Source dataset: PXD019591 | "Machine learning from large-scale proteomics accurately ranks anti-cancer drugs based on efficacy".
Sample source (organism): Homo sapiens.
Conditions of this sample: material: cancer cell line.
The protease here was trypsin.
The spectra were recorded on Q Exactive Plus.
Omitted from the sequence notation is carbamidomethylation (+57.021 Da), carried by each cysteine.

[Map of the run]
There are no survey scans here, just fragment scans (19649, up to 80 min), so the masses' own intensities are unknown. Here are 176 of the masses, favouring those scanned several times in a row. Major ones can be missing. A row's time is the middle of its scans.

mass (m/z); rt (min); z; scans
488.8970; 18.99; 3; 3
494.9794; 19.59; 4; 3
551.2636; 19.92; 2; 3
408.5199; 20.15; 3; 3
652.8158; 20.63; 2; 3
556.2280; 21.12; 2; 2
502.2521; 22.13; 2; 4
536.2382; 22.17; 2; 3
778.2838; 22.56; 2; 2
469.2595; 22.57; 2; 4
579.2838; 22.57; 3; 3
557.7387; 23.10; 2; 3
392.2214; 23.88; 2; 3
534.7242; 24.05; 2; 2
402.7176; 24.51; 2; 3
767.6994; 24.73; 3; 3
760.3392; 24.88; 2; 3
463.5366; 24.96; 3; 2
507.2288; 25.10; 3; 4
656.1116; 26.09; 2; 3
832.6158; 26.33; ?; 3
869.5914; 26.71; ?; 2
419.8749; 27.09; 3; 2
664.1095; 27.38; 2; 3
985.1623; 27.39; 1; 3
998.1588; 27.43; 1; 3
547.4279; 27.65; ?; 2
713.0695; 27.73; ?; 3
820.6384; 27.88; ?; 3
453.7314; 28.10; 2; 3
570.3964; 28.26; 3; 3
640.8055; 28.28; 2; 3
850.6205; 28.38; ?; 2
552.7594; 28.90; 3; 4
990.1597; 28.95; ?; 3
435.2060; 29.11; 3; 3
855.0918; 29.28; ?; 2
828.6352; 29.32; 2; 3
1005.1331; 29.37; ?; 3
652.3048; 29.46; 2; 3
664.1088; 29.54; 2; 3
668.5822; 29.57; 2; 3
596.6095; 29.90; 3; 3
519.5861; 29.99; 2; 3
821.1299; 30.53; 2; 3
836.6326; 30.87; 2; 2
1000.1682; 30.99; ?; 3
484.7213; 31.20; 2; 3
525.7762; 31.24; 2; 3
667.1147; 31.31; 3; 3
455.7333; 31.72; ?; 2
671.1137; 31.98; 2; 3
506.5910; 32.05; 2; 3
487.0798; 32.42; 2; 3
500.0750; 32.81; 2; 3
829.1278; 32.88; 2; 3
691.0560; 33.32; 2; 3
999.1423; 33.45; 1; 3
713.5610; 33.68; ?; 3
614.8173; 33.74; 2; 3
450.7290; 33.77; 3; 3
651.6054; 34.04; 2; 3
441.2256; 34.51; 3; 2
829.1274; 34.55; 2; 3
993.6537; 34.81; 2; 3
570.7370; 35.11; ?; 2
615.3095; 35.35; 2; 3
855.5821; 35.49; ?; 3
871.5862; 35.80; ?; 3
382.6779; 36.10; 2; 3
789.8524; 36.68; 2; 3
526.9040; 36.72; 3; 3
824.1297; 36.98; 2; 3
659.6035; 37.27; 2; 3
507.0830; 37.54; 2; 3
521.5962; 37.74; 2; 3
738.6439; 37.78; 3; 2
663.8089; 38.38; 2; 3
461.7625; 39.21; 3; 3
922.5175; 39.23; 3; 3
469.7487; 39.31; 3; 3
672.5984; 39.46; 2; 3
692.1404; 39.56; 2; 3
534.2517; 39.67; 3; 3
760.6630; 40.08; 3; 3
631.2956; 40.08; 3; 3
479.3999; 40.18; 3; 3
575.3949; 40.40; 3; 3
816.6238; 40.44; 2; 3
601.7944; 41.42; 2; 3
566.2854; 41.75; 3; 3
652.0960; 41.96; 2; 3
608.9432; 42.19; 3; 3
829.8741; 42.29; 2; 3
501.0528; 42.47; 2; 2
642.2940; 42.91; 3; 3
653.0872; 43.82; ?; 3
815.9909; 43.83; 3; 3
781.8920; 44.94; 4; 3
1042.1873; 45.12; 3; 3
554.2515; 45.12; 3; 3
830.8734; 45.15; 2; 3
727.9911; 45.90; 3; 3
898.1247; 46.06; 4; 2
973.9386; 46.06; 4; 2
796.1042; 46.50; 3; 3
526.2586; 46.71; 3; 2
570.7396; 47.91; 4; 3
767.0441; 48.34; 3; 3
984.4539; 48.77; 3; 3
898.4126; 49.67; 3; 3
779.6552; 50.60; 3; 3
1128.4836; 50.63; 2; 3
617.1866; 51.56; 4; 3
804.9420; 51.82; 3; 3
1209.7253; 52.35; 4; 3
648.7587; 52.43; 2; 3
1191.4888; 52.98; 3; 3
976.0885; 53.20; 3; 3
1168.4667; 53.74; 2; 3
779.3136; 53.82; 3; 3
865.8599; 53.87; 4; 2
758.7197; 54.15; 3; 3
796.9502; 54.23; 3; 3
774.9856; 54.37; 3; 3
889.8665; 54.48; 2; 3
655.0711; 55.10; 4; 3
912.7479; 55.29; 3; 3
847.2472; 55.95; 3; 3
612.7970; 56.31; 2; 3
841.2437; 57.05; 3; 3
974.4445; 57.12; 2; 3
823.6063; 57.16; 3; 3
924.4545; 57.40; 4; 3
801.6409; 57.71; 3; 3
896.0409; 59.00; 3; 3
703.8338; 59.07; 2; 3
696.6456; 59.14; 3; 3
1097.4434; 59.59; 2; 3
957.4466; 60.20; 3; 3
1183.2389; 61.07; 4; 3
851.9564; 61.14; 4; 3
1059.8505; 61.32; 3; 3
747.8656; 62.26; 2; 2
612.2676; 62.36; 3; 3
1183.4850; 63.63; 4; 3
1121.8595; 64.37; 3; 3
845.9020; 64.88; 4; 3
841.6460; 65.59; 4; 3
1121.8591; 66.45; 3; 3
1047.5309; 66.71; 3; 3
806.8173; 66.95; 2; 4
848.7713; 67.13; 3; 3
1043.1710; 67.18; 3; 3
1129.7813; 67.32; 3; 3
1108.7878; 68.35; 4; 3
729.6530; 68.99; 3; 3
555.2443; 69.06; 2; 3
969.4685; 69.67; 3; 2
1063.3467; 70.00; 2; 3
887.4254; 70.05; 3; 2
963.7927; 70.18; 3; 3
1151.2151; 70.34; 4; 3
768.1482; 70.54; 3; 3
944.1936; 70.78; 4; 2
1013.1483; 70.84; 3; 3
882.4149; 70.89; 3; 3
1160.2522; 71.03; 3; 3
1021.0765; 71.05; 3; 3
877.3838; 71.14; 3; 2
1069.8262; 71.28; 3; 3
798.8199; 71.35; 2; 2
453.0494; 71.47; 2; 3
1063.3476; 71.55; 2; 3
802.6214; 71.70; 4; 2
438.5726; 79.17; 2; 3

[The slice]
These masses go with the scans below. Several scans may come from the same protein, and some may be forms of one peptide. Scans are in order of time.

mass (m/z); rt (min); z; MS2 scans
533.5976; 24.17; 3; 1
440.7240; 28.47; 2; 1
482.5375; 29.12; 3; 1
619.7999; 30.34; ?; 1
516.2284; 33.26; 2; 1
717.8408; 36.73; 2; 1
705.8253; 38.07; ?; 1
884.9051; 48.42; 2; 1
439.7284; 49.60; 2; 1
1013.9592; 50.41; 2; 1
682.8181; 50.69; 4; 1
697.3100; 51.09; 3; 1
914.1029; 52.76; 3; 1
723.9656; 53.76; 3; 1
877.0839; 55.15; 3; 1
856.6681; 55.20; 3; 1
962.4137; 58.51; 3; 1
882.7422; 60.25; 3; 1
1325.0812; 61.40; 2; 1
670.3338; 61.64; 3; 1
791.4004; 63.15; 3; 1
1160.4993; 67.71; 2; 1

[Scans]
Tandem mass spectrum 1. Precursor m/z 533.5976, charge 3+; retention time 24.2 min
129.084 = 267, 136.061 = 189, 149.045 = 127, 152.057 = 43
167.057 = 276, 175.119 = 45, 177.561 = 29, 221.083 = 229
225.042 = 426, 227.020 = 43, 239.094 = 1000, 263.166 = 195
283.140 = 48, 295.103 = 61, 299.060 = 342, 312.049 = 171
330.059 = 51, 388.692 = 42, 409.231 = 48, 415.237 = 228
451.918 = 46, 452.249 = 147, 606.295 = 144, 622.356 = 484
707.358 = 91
Marked peaks: none made
Matches: not identified

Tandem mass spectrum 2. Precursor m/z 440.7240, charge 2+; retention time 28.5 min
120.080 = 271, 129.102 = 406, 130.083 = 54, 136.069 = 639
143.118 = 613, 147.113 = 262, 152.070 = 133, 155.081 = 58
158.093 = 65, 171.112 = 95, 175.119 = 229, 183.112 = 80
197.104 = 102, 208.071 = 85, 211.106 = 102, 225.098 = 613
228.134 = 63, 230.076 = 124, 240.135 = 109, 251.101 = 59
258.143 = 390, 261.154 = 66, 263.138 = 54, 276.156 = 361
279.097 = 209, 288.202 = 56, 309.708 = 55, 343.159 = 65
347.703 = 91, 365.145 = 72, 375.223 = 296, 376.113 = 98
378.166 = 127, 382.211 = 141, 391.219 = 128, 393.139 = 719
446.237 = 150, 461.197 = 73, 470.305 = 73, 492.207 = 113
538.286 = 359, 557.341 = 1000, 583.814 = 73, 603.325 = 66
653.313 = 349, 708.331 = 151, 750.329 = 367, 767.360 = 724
Marked peaks: 129.102 = y1-H2O, 147.113 = y1, 211.106 = b2-NH3, 228.134 = b2, 258.143 = y2-H2O, 276.156 = y2, 343.159 = b3, 375.223 = y3, 378.166 = internal-DYV, 393.139 = internal-NDY, 492.207 = internal-NDYV, 538.286 = y4, 653.313 = y5, 750.329 = y6-NH3, 767.360 = y6
Matches:
1. INDYVEK 99%
Protein: Alpha-1-antiproteinase (SERPINA1, P34955, Bos taurus), a common contaminant

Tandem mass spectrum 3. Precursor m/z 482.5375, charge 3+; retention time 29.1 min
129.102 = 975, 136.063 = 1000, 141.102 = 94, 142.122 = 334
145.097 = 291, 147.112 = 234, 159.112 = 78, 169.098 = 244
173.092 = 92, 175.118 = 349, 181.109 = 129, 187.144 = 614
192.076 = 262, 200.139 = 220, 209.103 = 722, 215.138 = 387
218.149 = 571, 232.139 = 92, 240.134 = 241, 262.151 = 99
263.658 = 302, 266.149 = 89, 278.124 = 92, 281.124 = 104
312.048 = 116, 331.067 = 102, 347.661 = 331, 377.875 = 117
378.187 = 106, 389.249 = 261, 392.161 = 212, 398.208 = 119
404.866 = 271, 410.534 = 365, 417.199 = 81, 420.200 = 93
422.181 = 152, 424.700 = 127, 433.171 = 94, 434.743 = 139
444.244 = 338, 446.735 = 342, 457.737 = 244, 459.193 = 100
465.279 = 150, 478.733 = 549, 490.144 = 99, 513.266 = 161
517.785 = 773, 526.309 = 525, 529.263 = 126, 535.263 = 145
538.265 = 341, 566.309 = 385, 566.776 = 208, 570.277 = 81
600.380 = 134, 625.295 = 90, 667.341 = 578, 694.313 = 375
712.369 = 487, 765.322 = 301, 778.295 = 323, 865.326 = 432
Marked peaks: 175.118 = y1, 181.109 = a2, 209.103 = b2, 263.658 = y4(2+), 278.124 = b3-H3PO4, 389.249 = y3, 446.735 = y8-CH4SO(2+), 478.733 = y8(2+), 490.144 = b4, 526.309 = y4, 712.369 = y6
Matches:
1. AHS[+79.9663]NPM[+15.9949]ADHTLR 99%
Protein: tRNA (guanine-N(7)-)-methyltransferase (METTL1, Q9UBP6)

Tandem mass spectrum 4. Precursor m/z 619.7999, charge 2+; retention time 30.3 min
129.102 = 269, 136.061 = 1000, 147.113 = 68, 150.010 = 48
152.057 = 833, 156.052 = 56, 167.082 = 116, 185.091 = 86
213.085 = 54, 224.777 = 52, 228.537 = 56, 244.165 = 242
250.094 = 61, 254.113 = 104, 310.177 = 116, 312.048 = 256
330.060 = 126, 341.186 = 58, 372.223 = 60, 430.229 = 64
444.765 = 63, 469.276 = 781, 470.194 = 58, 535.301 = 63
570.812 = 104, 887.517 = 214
Marked peaks: 129.102 = y1-H2O, 147.113 = y1, 167.082 = b2-H3PO4, 254.113 = b3-H3PO4, 372.223 = y3, 469.276 = y4, 570.812 = precursor-H3PO4(2+), 887.517 = y8
Matches:
1. S[+79.9663]PSPALHPPQK 55%
2. SPS[+79.9663]PALHPPQK 45%
The doubt is over which residue is modified.
Protein: 3'-5' RNA helicase YTHDC2 (YTHDC2, Q9H6S0)

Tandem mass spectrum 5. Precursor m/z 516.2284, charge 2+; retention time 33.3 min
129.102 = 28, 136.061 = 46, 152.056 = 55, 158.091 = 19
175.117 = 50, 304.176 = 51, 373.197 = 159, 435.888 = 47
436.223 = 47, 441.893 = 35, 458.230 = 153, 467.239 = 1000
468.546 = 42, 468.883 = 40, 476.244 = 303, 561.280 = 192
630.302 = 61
Marked peaks: none made
Matches: unidentified

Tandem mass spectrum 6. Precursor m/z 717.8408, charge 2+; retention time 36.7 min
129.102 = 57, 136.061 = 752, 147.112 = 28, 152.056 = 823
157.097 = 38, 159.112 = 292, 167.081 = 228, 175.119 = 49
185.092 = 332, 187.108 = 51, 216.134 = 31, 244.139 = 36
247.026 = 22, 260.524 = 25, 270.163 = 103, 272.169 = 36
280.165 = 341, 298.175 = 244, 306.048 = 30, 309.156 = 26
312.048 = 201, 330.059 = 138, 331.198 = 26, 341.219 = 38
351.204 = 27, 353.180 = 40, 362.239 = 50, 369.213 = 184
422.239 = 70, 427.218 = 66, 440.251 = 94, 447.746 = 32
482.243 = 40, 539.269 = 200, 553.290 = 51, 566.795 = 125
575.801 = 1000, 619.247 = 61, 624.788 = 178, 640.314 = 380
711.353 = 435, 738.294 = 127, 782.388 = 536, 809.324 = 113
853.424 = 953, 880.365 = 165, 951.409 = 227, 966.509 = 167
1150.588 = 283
Marked peaks: 157.097 = internal-PS-CO, 159.112 = a2, 167.081 = internal-PS-H2O, 175.119 = y1, 185.092 = internal-PS, 187.108 = b2, 244.139 = y2-H3PO4, 280.165 = internal-PSI-H2O, 298.175 = internal-PSI, 353.180 = b4-H2O, 369.213 = internal-PSIA, 427.218 = y9-H3PO4(2+), 440.251 = internal-PSIAA, 482.243 = y4-H3PO4, 539.269 = y5-H3PO4, 575.801 = y12-H3PO4(2+), 619.247 = y5-H2O, 624.788 = y12(2+), 640.314 = y6-H3PO4, 711.353 = y7-H3PO4, 738.294 = y6, 782.388 = y8-H3PO4, 809.324 = y7, 853.424 = y9-H3PO4, 880.365 = y8, 951.409 = y9, 966.509 = y10-H3PO4, 1150.588 = y12-H3PO4
Matches:
1. SVPSIAAATGTHS[+79.9663]R 85%
2. SVPSIAAATGT[+79.9663]HSR 10%
The doubt is over which residue is modified.
Protein: Angiomotin-like protein 1 (AMOTL1, Q8IY63)

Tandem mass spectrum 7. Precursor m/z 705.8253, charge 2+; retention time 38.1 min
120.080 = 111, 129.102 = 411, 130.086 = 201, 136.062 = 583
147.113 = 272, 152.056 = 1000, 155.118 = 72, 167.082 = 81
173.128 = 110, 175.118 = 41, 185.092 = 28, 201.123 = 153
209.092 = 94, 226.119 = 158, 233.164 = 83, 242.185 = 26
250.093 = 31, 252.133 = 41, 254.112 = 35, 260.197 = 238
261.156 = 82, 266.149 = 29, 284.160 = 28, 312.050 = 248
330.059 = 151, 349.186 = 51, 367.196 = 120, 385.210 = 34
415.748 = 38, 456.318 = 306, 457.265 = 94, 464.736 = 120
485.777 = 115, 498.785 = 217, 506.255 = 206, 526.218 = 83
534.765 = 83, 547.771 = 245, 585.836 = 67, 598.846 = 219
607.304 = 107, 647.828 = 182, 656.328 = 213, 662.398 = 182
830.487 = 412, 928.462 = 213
Marked peaks: 129.102 = y1-H2O, 130.086 = y1-NH3, 147.113 = y1, 173.128 = a2, 201.123 = b2, 242.185 = y2-H2O, 260.197 = y2, 284.160 = b3-H2O, 385.210 = b4-H3PO4, 415.748 = y8-H3PO4(2+), 456.318 = y4, 464.736 = y8(2+), 506.255 = y9-H3PO4(2+), 662.398 = y6-H3PO4, 830.487 = y8-H3PO4, 928.462 = y8
Matches:
1. LSTT[+79.9663]PAHS[+79.9663]PVLK 95%
Protein: Angiomotin-like protein 1 (AMOTL1, Q8IY63)

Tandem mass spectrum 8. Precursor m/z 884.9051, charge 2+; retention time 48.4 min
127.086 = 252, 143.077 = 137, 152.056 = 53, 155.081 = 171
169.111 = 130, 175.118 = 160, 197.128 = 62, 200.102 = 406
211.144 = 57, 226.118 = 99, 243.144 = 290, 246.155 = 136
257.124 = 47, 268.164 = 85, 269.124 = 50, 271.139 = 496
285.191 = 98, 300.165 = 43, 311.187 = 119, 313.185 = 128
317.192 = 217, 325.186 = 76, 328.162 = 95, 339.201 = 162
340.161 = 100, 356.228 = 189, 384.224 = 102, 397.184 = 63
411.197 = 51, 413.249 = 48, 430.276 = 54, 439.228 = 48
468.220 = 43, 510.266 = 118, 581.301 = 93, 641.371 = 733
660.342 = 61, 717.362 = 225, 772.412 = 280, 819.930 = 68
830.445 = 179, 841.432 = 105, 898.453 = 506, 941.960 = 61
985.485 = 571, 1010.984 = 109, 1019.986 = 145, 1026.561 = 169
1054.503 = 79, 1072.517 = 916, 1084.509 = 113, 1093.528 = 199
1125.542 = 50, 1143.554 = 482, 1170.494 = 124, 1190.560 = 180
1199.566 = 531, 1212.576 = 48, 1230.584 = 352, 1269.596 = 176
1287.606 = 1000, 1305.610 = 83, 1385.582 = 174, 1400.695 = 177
Marked peaks: 175.118 = y1, 200.102 = b3, 243.144 = a4, 246.155 = y2, 271.139 = b4, 300.165 = y3-NH3, 313.185 = internal-AGAL, 317.192 = y3, 325.186 = internal-PNL, 356.228 = a5, 384.224 = b5, 413.249 = y4-NH3, 430.276 = y4, 510.266 = b7-H2O, 581.301 = b8-H2O, 641.371 = y6, 772.412 = y7, 841.432 = y8-H3PO4, 898.453 = y9-H3PO4, 985.485 = y10-H3PO4, 1072.517 = y11-H3PO4, 1143.554 = y12-H3PO4, 1170.494 = y11, 1230.584 = y13-H3PO4, 1287.606 = y14-H3PO4, 1385.582 = y14, 1400.695 = y15-H3PO4
Matches:
1. AAGALGSASSGS[+79.9663]MPNLAAR 99%
Protein: FERM domain-containing protein 4A (FRMD4A, Q9P2Q2)

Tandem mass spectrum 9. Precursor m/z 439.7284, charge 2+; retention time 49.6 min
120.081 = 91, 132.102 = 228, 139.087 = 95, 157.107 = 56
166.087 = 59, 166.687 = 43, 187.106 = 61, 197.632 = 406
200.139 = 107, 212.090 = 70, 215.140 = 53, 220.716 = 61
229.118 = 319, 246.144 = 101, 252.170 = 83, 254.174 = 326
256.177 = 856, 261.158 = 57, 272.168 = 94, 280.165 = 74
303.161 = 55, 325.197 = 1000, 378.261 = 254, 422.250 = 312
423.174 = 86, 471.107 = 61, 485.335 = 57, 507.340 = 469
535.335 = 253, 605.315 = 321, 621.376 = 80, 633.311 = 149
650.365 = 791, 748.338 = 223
Marked peaks: 132.102 = y1, 229.118 = y2-NH3, 246.144 = y2, 256.177 = b2, 325.197 = b3-H3PO4, 422.250 = b4-H3PO4, 423.174 = b3, 535.335 = b5-H3PO4, 605.315 = a5, 633.311 = b5
Matches:
1. RVS[+79.9663]PLNL 99%
Protein: Cell division cycle protein 23 homolog (CDC23, Q9UJX2)

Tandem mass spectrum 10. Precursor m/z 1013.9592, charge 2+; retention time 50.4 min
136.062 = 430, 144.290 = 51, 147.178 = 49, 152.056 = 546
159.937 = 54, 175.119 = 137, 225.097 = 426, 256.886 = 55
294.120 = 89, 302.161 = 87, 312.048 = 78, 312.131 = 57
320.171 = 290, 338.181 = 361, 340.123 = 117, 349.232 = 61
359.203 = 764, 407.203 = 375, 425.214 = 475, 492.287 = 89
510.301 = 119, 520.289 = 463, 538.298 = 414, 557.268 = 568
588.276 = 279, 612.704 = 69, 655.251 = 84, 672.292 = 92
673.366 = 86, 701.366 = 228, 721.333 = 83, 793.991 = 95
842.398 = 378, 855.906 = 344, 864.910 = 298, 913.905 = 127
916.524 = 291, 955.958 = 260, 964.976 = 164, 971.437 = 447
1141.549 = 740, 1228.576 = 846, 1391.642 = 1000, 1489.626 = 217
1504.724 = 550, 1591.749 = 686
Marked peaks: 175.119 = y1, 225.097 = internal-SH, 294.120 = internal-SHS-H2O, 312.131 = internal-SHS, 320.171 = b3-H2O, 338.181 = b3, 359.203 = y3, 407.203 = b4-H2O, 425.214 = b4, 510.301 = a5, 520.289 = b5-H2O, 538.298 = b5, 557.268 = y5-H3PO4, 655.251 = y5, 672.292 = y6-H3PO4, 673.366 = a6, 701.366 = b6, 842.398 = y8-H3PO4, 864.910 = y16-H3PO4(2+), 913.905 = y16(2+), 964.976 = precursor-H3PO4(2+), 971.437 = y9-H3PO4, 1141.549 = y11-H3PO4, 1228.576 = y12-H3PO4, 1391.642 = y13-H3PO4, 1489.626 = y13, 1504.724 = y14-H3PO4, 1591.749 = y15-H3PO4
Matches:
1. ISHSLYSGIEGLDES[+79.9663]PSR 98%
Protein: Partitioning defective 3 homolog (PARD3, Q8TEW0)

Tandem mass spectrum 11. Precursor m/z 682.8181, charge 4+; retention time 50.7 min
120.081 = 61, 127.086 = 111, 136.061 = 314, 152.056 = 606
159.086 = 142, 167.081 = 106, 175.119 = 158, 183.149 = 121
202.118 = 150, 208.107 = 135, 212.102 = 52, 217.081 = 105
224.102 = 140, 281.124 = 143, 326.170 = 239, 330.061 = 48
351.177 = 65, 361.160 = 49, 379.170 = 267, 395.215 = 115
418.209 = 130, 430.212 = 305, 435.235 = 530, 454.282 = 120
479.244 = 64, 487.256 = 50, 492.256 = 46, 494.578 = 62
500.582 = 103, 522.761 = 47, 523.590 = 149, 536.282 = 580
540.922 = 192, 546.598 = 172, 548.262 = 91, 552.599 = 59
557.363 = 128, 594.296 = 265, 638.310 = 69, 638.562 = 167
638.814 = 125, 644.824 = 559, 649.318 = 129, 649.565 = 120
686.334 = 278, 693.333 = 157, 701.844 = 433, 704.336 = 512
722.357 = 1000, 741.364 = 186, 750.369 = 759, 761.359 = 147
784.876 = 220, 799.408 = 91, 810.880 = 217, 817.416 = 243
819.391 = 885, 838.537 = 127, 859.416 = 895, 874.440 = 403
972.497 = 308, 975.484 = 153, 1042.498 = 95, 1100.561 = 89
Marked peaks: 127.086 = a2, 175.119 = y1, 212.102 = internal-PN, 224.102 = b3-H2O, 326.170 = internal-PLD, 351.177 = a4, 361.160 = b4-H2O, 379.170 = b4, 418.209 = y3-NH3, 430.212 = y6(2+), 435.235 = y3, 479.244 = b10-H2O(2+), 500.582 = y12(3+), 522.761 = b11-H2O(2+), 536.282 = y4, 594.296 = y9(2+), 644.824 = y10(2+), 693.333 = y11-NH3(2+), 701.844 = y11(2+), 704.336 = b7, 722.357 = y5, 741.364 = y12-H2O(2+), 750.369 = y12(2+), 784.876 = y13-H3PO4(2+), 799.408 = b8-H2O, 817.416 = b8, 859.416 = y6, 874.440 = b9, 972.497 = y7, 975.484 = b10, 1100.561 = y8
Matches:
1. GPSHPLDLGTSS[+79.9663]PNTSQIHWTPYR 95%
Protein: Vinexin (SORBS3, O60504)

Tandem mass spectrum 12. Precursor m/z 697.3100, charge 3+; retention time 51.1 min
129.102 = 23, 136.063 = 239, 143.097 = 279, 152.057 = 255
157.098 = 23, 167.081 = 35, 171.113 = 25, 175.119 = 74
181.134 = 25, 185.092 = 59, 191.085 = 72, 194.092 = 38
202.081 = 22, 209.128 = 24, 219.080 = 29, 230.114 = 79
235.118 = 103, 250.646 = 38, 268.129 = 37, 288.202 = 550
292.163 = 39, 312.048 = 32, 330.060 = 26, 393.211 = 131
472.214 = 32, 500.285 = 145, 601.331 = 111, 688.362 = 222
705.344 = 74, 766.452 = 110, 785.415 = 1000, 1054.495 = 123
Marked peaks: 157.098 = internal-PS-CO, 167.081 = internal-PS-H2O, 171.113 = b2, 175.119 = y1, 185.092 = internal-PS, 191.085 = internal-SM-CO, 202.081 = internal-NS, 219.080 = internal-SM, 235.118 = internal-PH, 250.646 = y4(2+), 288.202 = y2, 292.163 = y5-H2O(2+), 393.211 = y7(2+), 500.285 = y4, 601.331 = y5, 688.362 = y6, 705.344 = b6, 785.415 = y7
Matches:
1. GLPHWNSQS[+79.9663]SMPSTPDLR 40%
2. GLPHWNSQSS[+79.9663]MPSTPDLR 30%
3. GLPHWNS[+79.9663]QSSMPSTPDLR 20%
The doubt is over which residue is modified.
Protein: FERM domain-containing protein 4A (FRMD4A, Q9P2Q2)

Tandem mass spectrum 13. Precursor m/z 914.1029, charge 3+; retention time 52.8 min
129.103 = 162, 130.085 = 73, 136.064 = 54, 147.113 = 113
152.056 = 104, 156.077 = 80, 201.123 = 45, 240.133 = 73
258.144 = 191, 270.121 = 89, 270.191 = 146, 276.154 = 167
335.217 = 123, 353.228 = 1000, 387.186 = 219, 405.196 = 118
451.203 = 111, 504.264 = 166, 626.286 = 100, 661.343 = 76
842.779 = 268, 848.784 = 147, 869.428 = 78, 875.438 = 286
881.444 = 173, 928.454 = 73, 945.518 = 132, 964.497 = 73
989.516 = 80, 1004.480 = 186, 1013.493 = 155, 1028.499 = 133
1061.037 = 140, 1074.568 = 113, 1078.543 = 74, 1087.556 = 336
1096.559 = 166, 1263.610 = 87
Marked peaks: 129.103 = y1-H2O, 130.085 = y1-NH3, 147.113 = y1, 201.123 = internal-LS, 258.144 = y2-H2O, 270.191 = b2, 276.154 = y2, 353.228 = b3-H3PO4, 387.186 = y3-H2O, 405.196 = y3, 451.203 = b3, 504.264 = y4, 661.343 = b5, 881.444 = precursor-H3PO4(3+), 945.518 = y8, 989.516 = b8, 1013.493 = b18-H3PO4(2+), 1074.568 = y9, 1096.559 = y20-H3PO4(2+)
Matches:
1. RIT[+79.9663]PLSLQTQGS[+79.9663]SHETLNIVEEK 40%
2. RIT[+79.9663]PLSLQTQGSS[+79.9663]HETLNIVEEK 35%
3. RIT[+79.9663]PLSLQT[+79.9663]QGSSHETLNIVEEK 15%
The doubt is over which residue is modified.
Protein: Band 4.1-like protein 2 (EPB41L2, O43491)

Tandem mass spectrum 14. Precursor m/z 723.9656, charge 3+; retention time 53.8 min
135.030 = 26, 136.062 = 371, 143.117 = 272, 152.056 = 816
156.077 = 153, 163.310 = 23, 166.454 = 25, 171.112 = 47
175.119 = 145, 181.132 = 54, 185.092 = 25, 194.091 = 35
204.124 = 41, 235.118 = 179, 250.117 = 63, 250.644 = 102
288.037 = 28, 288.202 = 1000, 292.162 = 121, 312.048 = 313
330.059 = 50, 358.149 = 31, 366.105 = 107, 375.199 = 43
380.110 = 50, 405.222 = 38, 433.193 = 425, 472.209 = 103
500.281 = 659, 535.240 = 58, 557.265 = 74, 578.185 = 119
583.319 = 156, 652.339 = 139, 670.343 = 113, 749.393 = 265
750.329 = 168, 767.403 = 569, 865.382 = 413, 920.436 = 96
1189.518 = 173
Marked peaks: 143.117 = a2, 171.112 = b2, 175.119 = y1, 185.092 = internal-PS, 235.118 = internal-PH, 250.644 = y4(2+), 288.202 = y2, 292.162 = y5-H3PO4(2+), 366.105 = internal-PST[+79.9663], 405.222 = b4, 433.193 = y7(2+), 500.281 = y4, 535.240 = internal-PHWN, 578.185 = internal-PST[+79.9663]PD, 583.319 = y5-H3PO4, 750.329 = internal-PHWNSQ, 767.403 = y7-H3PO4, 865.382 = y7, 920.436 = b8
Matches:
1. GLPHWNSQS[+79.9663]SMPST[+79.9663]PDLR 65%
2. GLPHWNSQSS[+79.9663]MPST[+79.9663]PDLR 25%
The doubt is over which residue is modified.
Protein: FERM domain-containing protein 4A (FRMD4A, Q9P2Q2)

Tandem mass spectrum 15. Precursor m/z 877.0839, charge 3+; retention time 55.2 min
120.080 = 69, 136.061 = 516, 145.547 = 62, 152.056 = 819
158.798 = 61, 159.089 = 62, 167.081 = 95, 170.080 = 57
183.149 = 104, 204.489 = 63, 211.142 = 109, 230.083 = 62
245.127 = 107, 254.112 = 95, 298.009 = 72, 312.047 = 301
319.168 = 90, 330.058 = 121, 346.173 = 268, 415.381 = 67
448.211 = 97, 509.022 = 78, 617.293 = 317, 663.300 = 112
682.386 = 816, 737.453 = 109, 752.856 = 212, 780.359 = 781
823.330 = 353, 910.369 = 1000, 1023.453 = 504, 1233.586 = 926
Marked peaks: 120.080 = F immonium, 183.149 = internal-PL-CO, 211.142 = internal-PL, 245.127 = y2-NH3, 319.168 = y3, 346.173 = internal-PFT, 448.211 = y4, 617.293 = y11(2+), 663.300 = y6, 682.386 = b8-H3PO4, 752.856 = y14(2+), 780.359 = b8, 823.330 = y7, 910.369 = y8, 1023.453 = y9, 1233.586 = y11
Matches:
1. KGVSAS[+79.9663]AVPFTPSSPLLSCSQEGSR 50%
2. KGVS[+79.9663]ASAVPFTPSSPLLSCSQEGSR 40%
The doubt is over which residue is modified.
Protein: ARF GTPase-activating protein GIT1 (GIT1, Q9Y2X7)

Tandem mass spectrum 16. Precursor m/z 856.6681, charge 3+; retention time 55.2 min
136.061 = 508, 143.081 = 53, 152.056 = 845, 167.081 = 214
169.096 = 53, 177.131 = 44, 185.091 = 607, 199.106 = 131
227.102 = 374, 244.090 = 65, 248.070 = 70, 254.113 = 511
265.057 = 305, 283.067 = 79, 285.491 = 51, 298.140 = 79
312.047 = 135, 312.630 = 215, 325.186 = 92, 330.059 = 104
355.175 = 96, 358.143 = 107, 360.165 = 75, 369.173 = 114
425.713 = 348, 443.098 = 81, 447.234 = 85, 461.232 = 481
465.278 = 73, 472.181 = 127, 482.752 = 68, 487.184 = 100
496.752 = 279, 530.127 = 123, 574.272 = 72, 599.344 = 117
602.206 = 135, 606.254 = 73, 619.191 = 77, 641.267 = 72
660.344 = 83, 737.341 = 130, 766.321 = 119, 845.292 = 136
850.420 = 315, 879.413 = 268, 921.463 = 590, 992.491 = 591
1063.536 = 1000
Marked peaks: 143.081 = b2, 185.091 = y2-H3PO4, 265.057 = y2-H2O, 283.067 = y2, 298.140 = internal-APE, 358.143 = internal-PEM, 443.098 = y3, 465.278 = internal-HTLL, 487.184 = internal-PEME, 496.752 = b9(2+), 530.127 = y4, 602.206 = internal-PEMED, 737.341 = internal-PQCHTL, 766.321 = b7, 879.413 = b8, 992.491 = b9, 1063.536 = b10
Matches:
1. AAPQCHTLLAPEMEDNEMSCS[+79.9663]P 90%
Protein: tRNA (cytidine(32)/guanosine(34)-2'-O)-methyltransferase (FTSJ1, Q9UET6)

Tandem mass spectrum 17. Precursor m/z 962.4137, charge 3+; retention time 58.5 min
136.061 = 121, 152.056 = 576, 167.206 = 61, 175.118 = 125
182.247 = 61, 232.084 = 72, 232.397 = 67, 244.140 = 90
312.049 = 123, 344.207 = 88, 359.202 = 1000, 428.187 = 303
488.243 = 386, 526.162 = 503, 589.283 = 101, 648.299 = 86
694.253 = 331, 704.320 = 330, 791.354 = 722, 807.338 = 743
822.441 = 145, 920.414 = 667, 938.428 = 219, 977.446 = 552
Marked peaks: 175.118 = y1, 244.140 = b2, 359.202 = y3, 428.187 = b4-H3PO4, 488.243 = y4, 526.162 = b4, 589.283 = b11(2+), 694.253 = b6, 704.320 = y6, 791.354 = y7, 807.338 = b7, 822.441 = b8-H3PO4, 920.414 = b8, 938.428 = y8, 977.446 = b9
Matches:
1. RSS[+79.9663]DPALIGLSTSVS[+79.9663]DSNFSSEEPSR 20%
2. RSS[+79.9663]DPALIGLSTSVSDS[+79.9663]NFSSEEPSR 15%
3. RS[+79.9663]SDPALIGLSTSVS[+79.9663]DSNFSSEEPSR 15%
4. RS[+79.9663]SDPALIGLSTSVSDS[+79.9663]NFSSEEPSR 10%
The doubt is over which residue is modified.
Protein: Partitioning defective 3 homolog (PARD3, Q8TEW0), if the peptide is right

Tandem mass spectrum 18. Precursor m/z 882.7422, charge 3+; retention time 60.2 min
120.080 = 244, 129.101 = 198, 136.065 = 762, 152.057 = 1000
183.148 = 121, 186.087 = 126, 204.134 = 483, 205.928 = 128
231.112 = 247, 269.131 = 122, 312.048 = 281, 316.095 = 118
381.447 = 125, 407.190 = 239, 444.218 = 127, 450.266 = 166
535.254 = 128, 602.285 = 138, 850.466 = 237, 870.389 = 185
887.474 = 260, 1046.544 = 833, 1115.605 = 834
Marked peaks: 120.080 = F immonium, 129.101 = y1-H2O, 204.134 = y2, 407.190 = internal-PPPD, 450.266 = y4, 850.466 = y8, 870.389 = b9, 1115.605 = y11-H3PO4
Matches:
1. YGGPPPDSVYSGQQPS[+79.9663]VGTEIFVGK 60%
Protein: Isoform 3 of Heterogeneous nuclear ribonucleoprotein Q (SYNCRIP, O60506-3) (or a close relative), if the peptide is right

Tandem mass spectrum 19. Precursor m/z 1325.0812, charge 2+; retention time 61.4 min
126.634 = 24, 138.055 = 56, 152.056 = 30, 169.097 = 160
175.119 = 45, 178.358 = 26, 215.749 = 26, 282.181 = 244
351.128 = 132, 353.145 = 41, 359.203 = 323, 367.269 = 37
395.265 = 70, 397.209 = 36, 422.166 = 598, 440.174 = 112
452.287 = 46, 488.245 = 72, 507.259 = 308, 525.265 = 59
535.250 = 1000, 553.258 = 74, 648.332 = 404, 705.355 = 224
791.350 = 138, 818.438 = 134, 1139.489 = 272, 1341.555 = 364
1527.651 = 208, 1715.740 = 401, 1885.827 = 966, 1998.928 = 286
Marked peaks: 169.097 = internal-PA, 175.119 = y1, 282.181 = internal-PAL, 359.203 = y3, 395.265 = internal-PALI, 397.209 = internal-DPAL, 440.174 = b5-H3PO4, 452.287 = internal-PALIG, 488.245 = y4, 553.258 = b6-H3PO4, 791.350 = y7, 1139.489 = y10, 1341.555 = y12, 1527.651 = y14, 1715.740 = y16, 1885.827 = y18, 1998.928 = y19
Matches:
1. S[+79.9663]SDPALIGLSTSVSDSNFSSEEPSR 70%
2. SS[+79.9663]DPALIGLSTSVSDSNFSSEEPSR 20%
The doubt is over which residue is modified.
Protein: Partitioning defective 3 homolog (PARD3, Q8TEW0)

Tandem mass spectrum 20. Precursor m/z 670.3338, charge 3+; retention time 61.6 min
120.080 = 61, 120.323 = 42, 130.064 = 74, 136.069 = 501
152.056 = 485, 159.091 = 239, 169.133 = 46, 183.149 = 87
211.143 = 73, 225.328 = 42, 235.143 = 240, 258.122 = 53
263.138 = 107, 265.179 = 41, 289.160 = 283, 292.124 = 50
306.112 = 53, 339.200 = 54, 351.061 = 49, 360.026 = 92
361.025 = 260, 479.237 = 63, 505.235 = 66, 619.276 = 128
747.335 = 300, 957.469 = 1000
Marked peaks: 120.080 = F immonium, 159.091 = W immonium, 183.149 = internal-PL-CO, 211.143 = internal-PL, 235.143 = a2, 258.122 = internal-WA, 263.138 = b2, 289.160 = y2, 339.200 = internal-QPL, 479.237 = y8(2+), 505.235 = y4, 619.276 = y5, 747.335 = y6, 957.469 = y8
Matches:
1. VYIGSFWAQPLQNTDNR 90%
Protein: EH domain-containing protein 4 (EHD4, Q9H223)

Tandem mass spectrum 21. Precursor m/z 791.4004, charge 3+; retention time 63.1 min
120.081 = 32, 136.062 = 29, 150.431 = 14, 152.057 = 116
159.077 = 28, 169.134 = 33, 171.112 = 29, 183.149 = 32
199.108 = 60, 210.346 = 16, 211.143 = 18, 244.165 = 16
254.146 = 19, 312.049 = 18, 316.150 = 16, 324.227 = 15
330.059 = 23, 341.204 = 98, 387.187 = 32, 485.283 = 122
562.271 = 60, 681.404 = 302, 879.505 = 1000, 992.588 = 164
Marked peaks: 159.077 = b2, 171.112 = internal-PT-CO, 183.149 = internal-PI-CO, 199.108 = internal-PT, 211.143 = internal-PI, 244.165 = a3, 316.150 = internal-SLD, 324.227 = internal-PIL, 341.204 = y7(2+), 387.187 = b4, 485.283 = y5, 681.404 = y7, 879.505 = y9, 992.588 = y10
Matches:
1. ASLDSAGGSGSS[+79.9663]PILLPTPVVGGPR 55%
2. ASLDSAGGSGS[+79.9663]SPILLPTPVVGGPR 15%
3. ASLDSAGGS[+79.9663]GSSPILLPTPVVGGPR 10%
4. ASLDS[+79.9663]AGGSGSSPILLPTPVVGGPR 10%
The doubt is over which residue is modified.
Protein: Rhotekin (RTKN, Q9BST9)

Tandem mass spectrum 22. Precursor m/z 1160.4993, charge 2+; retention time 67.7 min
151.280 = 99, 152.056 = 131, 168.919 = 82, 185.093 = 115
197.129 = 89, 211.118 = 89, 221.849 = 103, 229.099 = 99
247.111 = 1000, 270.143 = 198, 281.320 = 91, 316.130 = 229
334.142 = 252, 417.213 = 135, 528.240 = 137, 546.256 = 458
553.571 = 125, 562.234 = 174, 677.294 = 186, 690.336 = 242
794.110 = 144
Marked peaks: none made
Matches: no confident match

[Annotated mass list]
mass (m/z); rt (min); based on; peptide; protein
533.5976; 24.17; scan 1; unknown; -
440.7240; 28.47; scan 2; INDYVEK; SERPINA1 of Bos taurus, a contaminant
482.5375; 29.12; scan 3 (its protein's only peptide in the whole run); AHS[+79.9663]NPM[+15.9949]ADHTLR; METTL1 (rests on one peptide)
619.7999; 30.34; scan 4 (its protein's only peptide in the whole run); S[+79.9663]PSPALHPPQK (site uncertain); YTHDC2 (rests on one peptide)
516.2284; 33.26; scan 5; unknown; -
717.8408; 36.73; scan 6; SVPSIAAATGTHS[+79.9663]R (site uncertain); AMOTL1
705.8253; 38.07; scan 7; LSTT[+79.9663]PAHS[+79.9663]PVLK; AMOTL1
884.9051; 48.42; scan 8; AAGALGSASSGS[+79.9663]MPNLAAR; FRMD4A
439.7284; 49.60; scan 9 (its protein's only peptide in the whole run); RVS[+79.9663]PLNL; CDC23 (rests on one peptide)
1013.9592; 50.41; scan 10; ISHSLYSGIEGLDES[+79.9663]PSR; PARD3
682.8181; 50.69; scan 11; GPSHPLDLGTSS[+79.9663]PNTSQIHWTPYR; SORBS3
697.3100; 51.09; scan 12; GLPHWNSQS[+79.9663]SMPSTPDLR (site uncertain); FRMD4A
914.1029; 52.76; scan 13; RIT[+79.9663]PLSLQTQGS[+79.9663]SHETLNIVEEK (site uncertain); EPB41L2
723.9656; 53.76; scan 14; GLPHWNSQS[+79.9663]SMPST[+79.9663]PDLR (site uncertain); FRMD4A
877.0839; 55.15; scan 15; KGVSAS[+79.9663]AVPFTPSSPLLSCSQEGSR (site uncertain); GIT1
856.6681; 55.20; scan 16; AAPQCHTLLAPEMEDNEMSCS[+79.9663]P; FTSJ1
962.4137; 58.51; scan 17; RSS[+79.9663]DPALIGLSTSVS[+79.9663]DSNFSSEEPSR (only a guess); PARD3, if the peptide is right
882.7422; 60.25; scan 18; YGGPPPDSVYSGQQPS[+79.9663]VGTEIFVGK (uncertain); SYNCRIP (or a close relative), if the peptide is right
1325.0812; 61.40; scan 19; S[+79.9663]SDPALIGLSTSVSDSNFSSEEPSR (site uncertain); PARD3
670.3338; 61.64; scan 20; VYIGSFWAQPLQNTDNR; EHD4
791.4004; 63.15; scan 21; ASLDSAGGSGSS[+79.9663]PILLPTPVVGGPR (site uncertain); RTKN
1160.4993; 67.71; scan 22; unknown; -

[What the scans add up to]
- Scans 6 and 7: 2 peptides of Angiomotin-like protein 1 (AMOTL1, Q8IY63). These scans cover residues 793-806 and 899-910 of its 956 residues.
- Scans 8, 12 and 14: 2 peptides of FERM domain-containing protein 4A (FRMD4A, Q9P2Q2). These scans cover residues 661-678 and 789-807 of its 1039 residues.
- Scans 10 and 19: 2 peptides of Partitioning defective 3 homolog (PARD3, Q8TEW0). These scans cover residues 143-167 and 714-731 of its 1356 residues. Scan 17 may belong here too.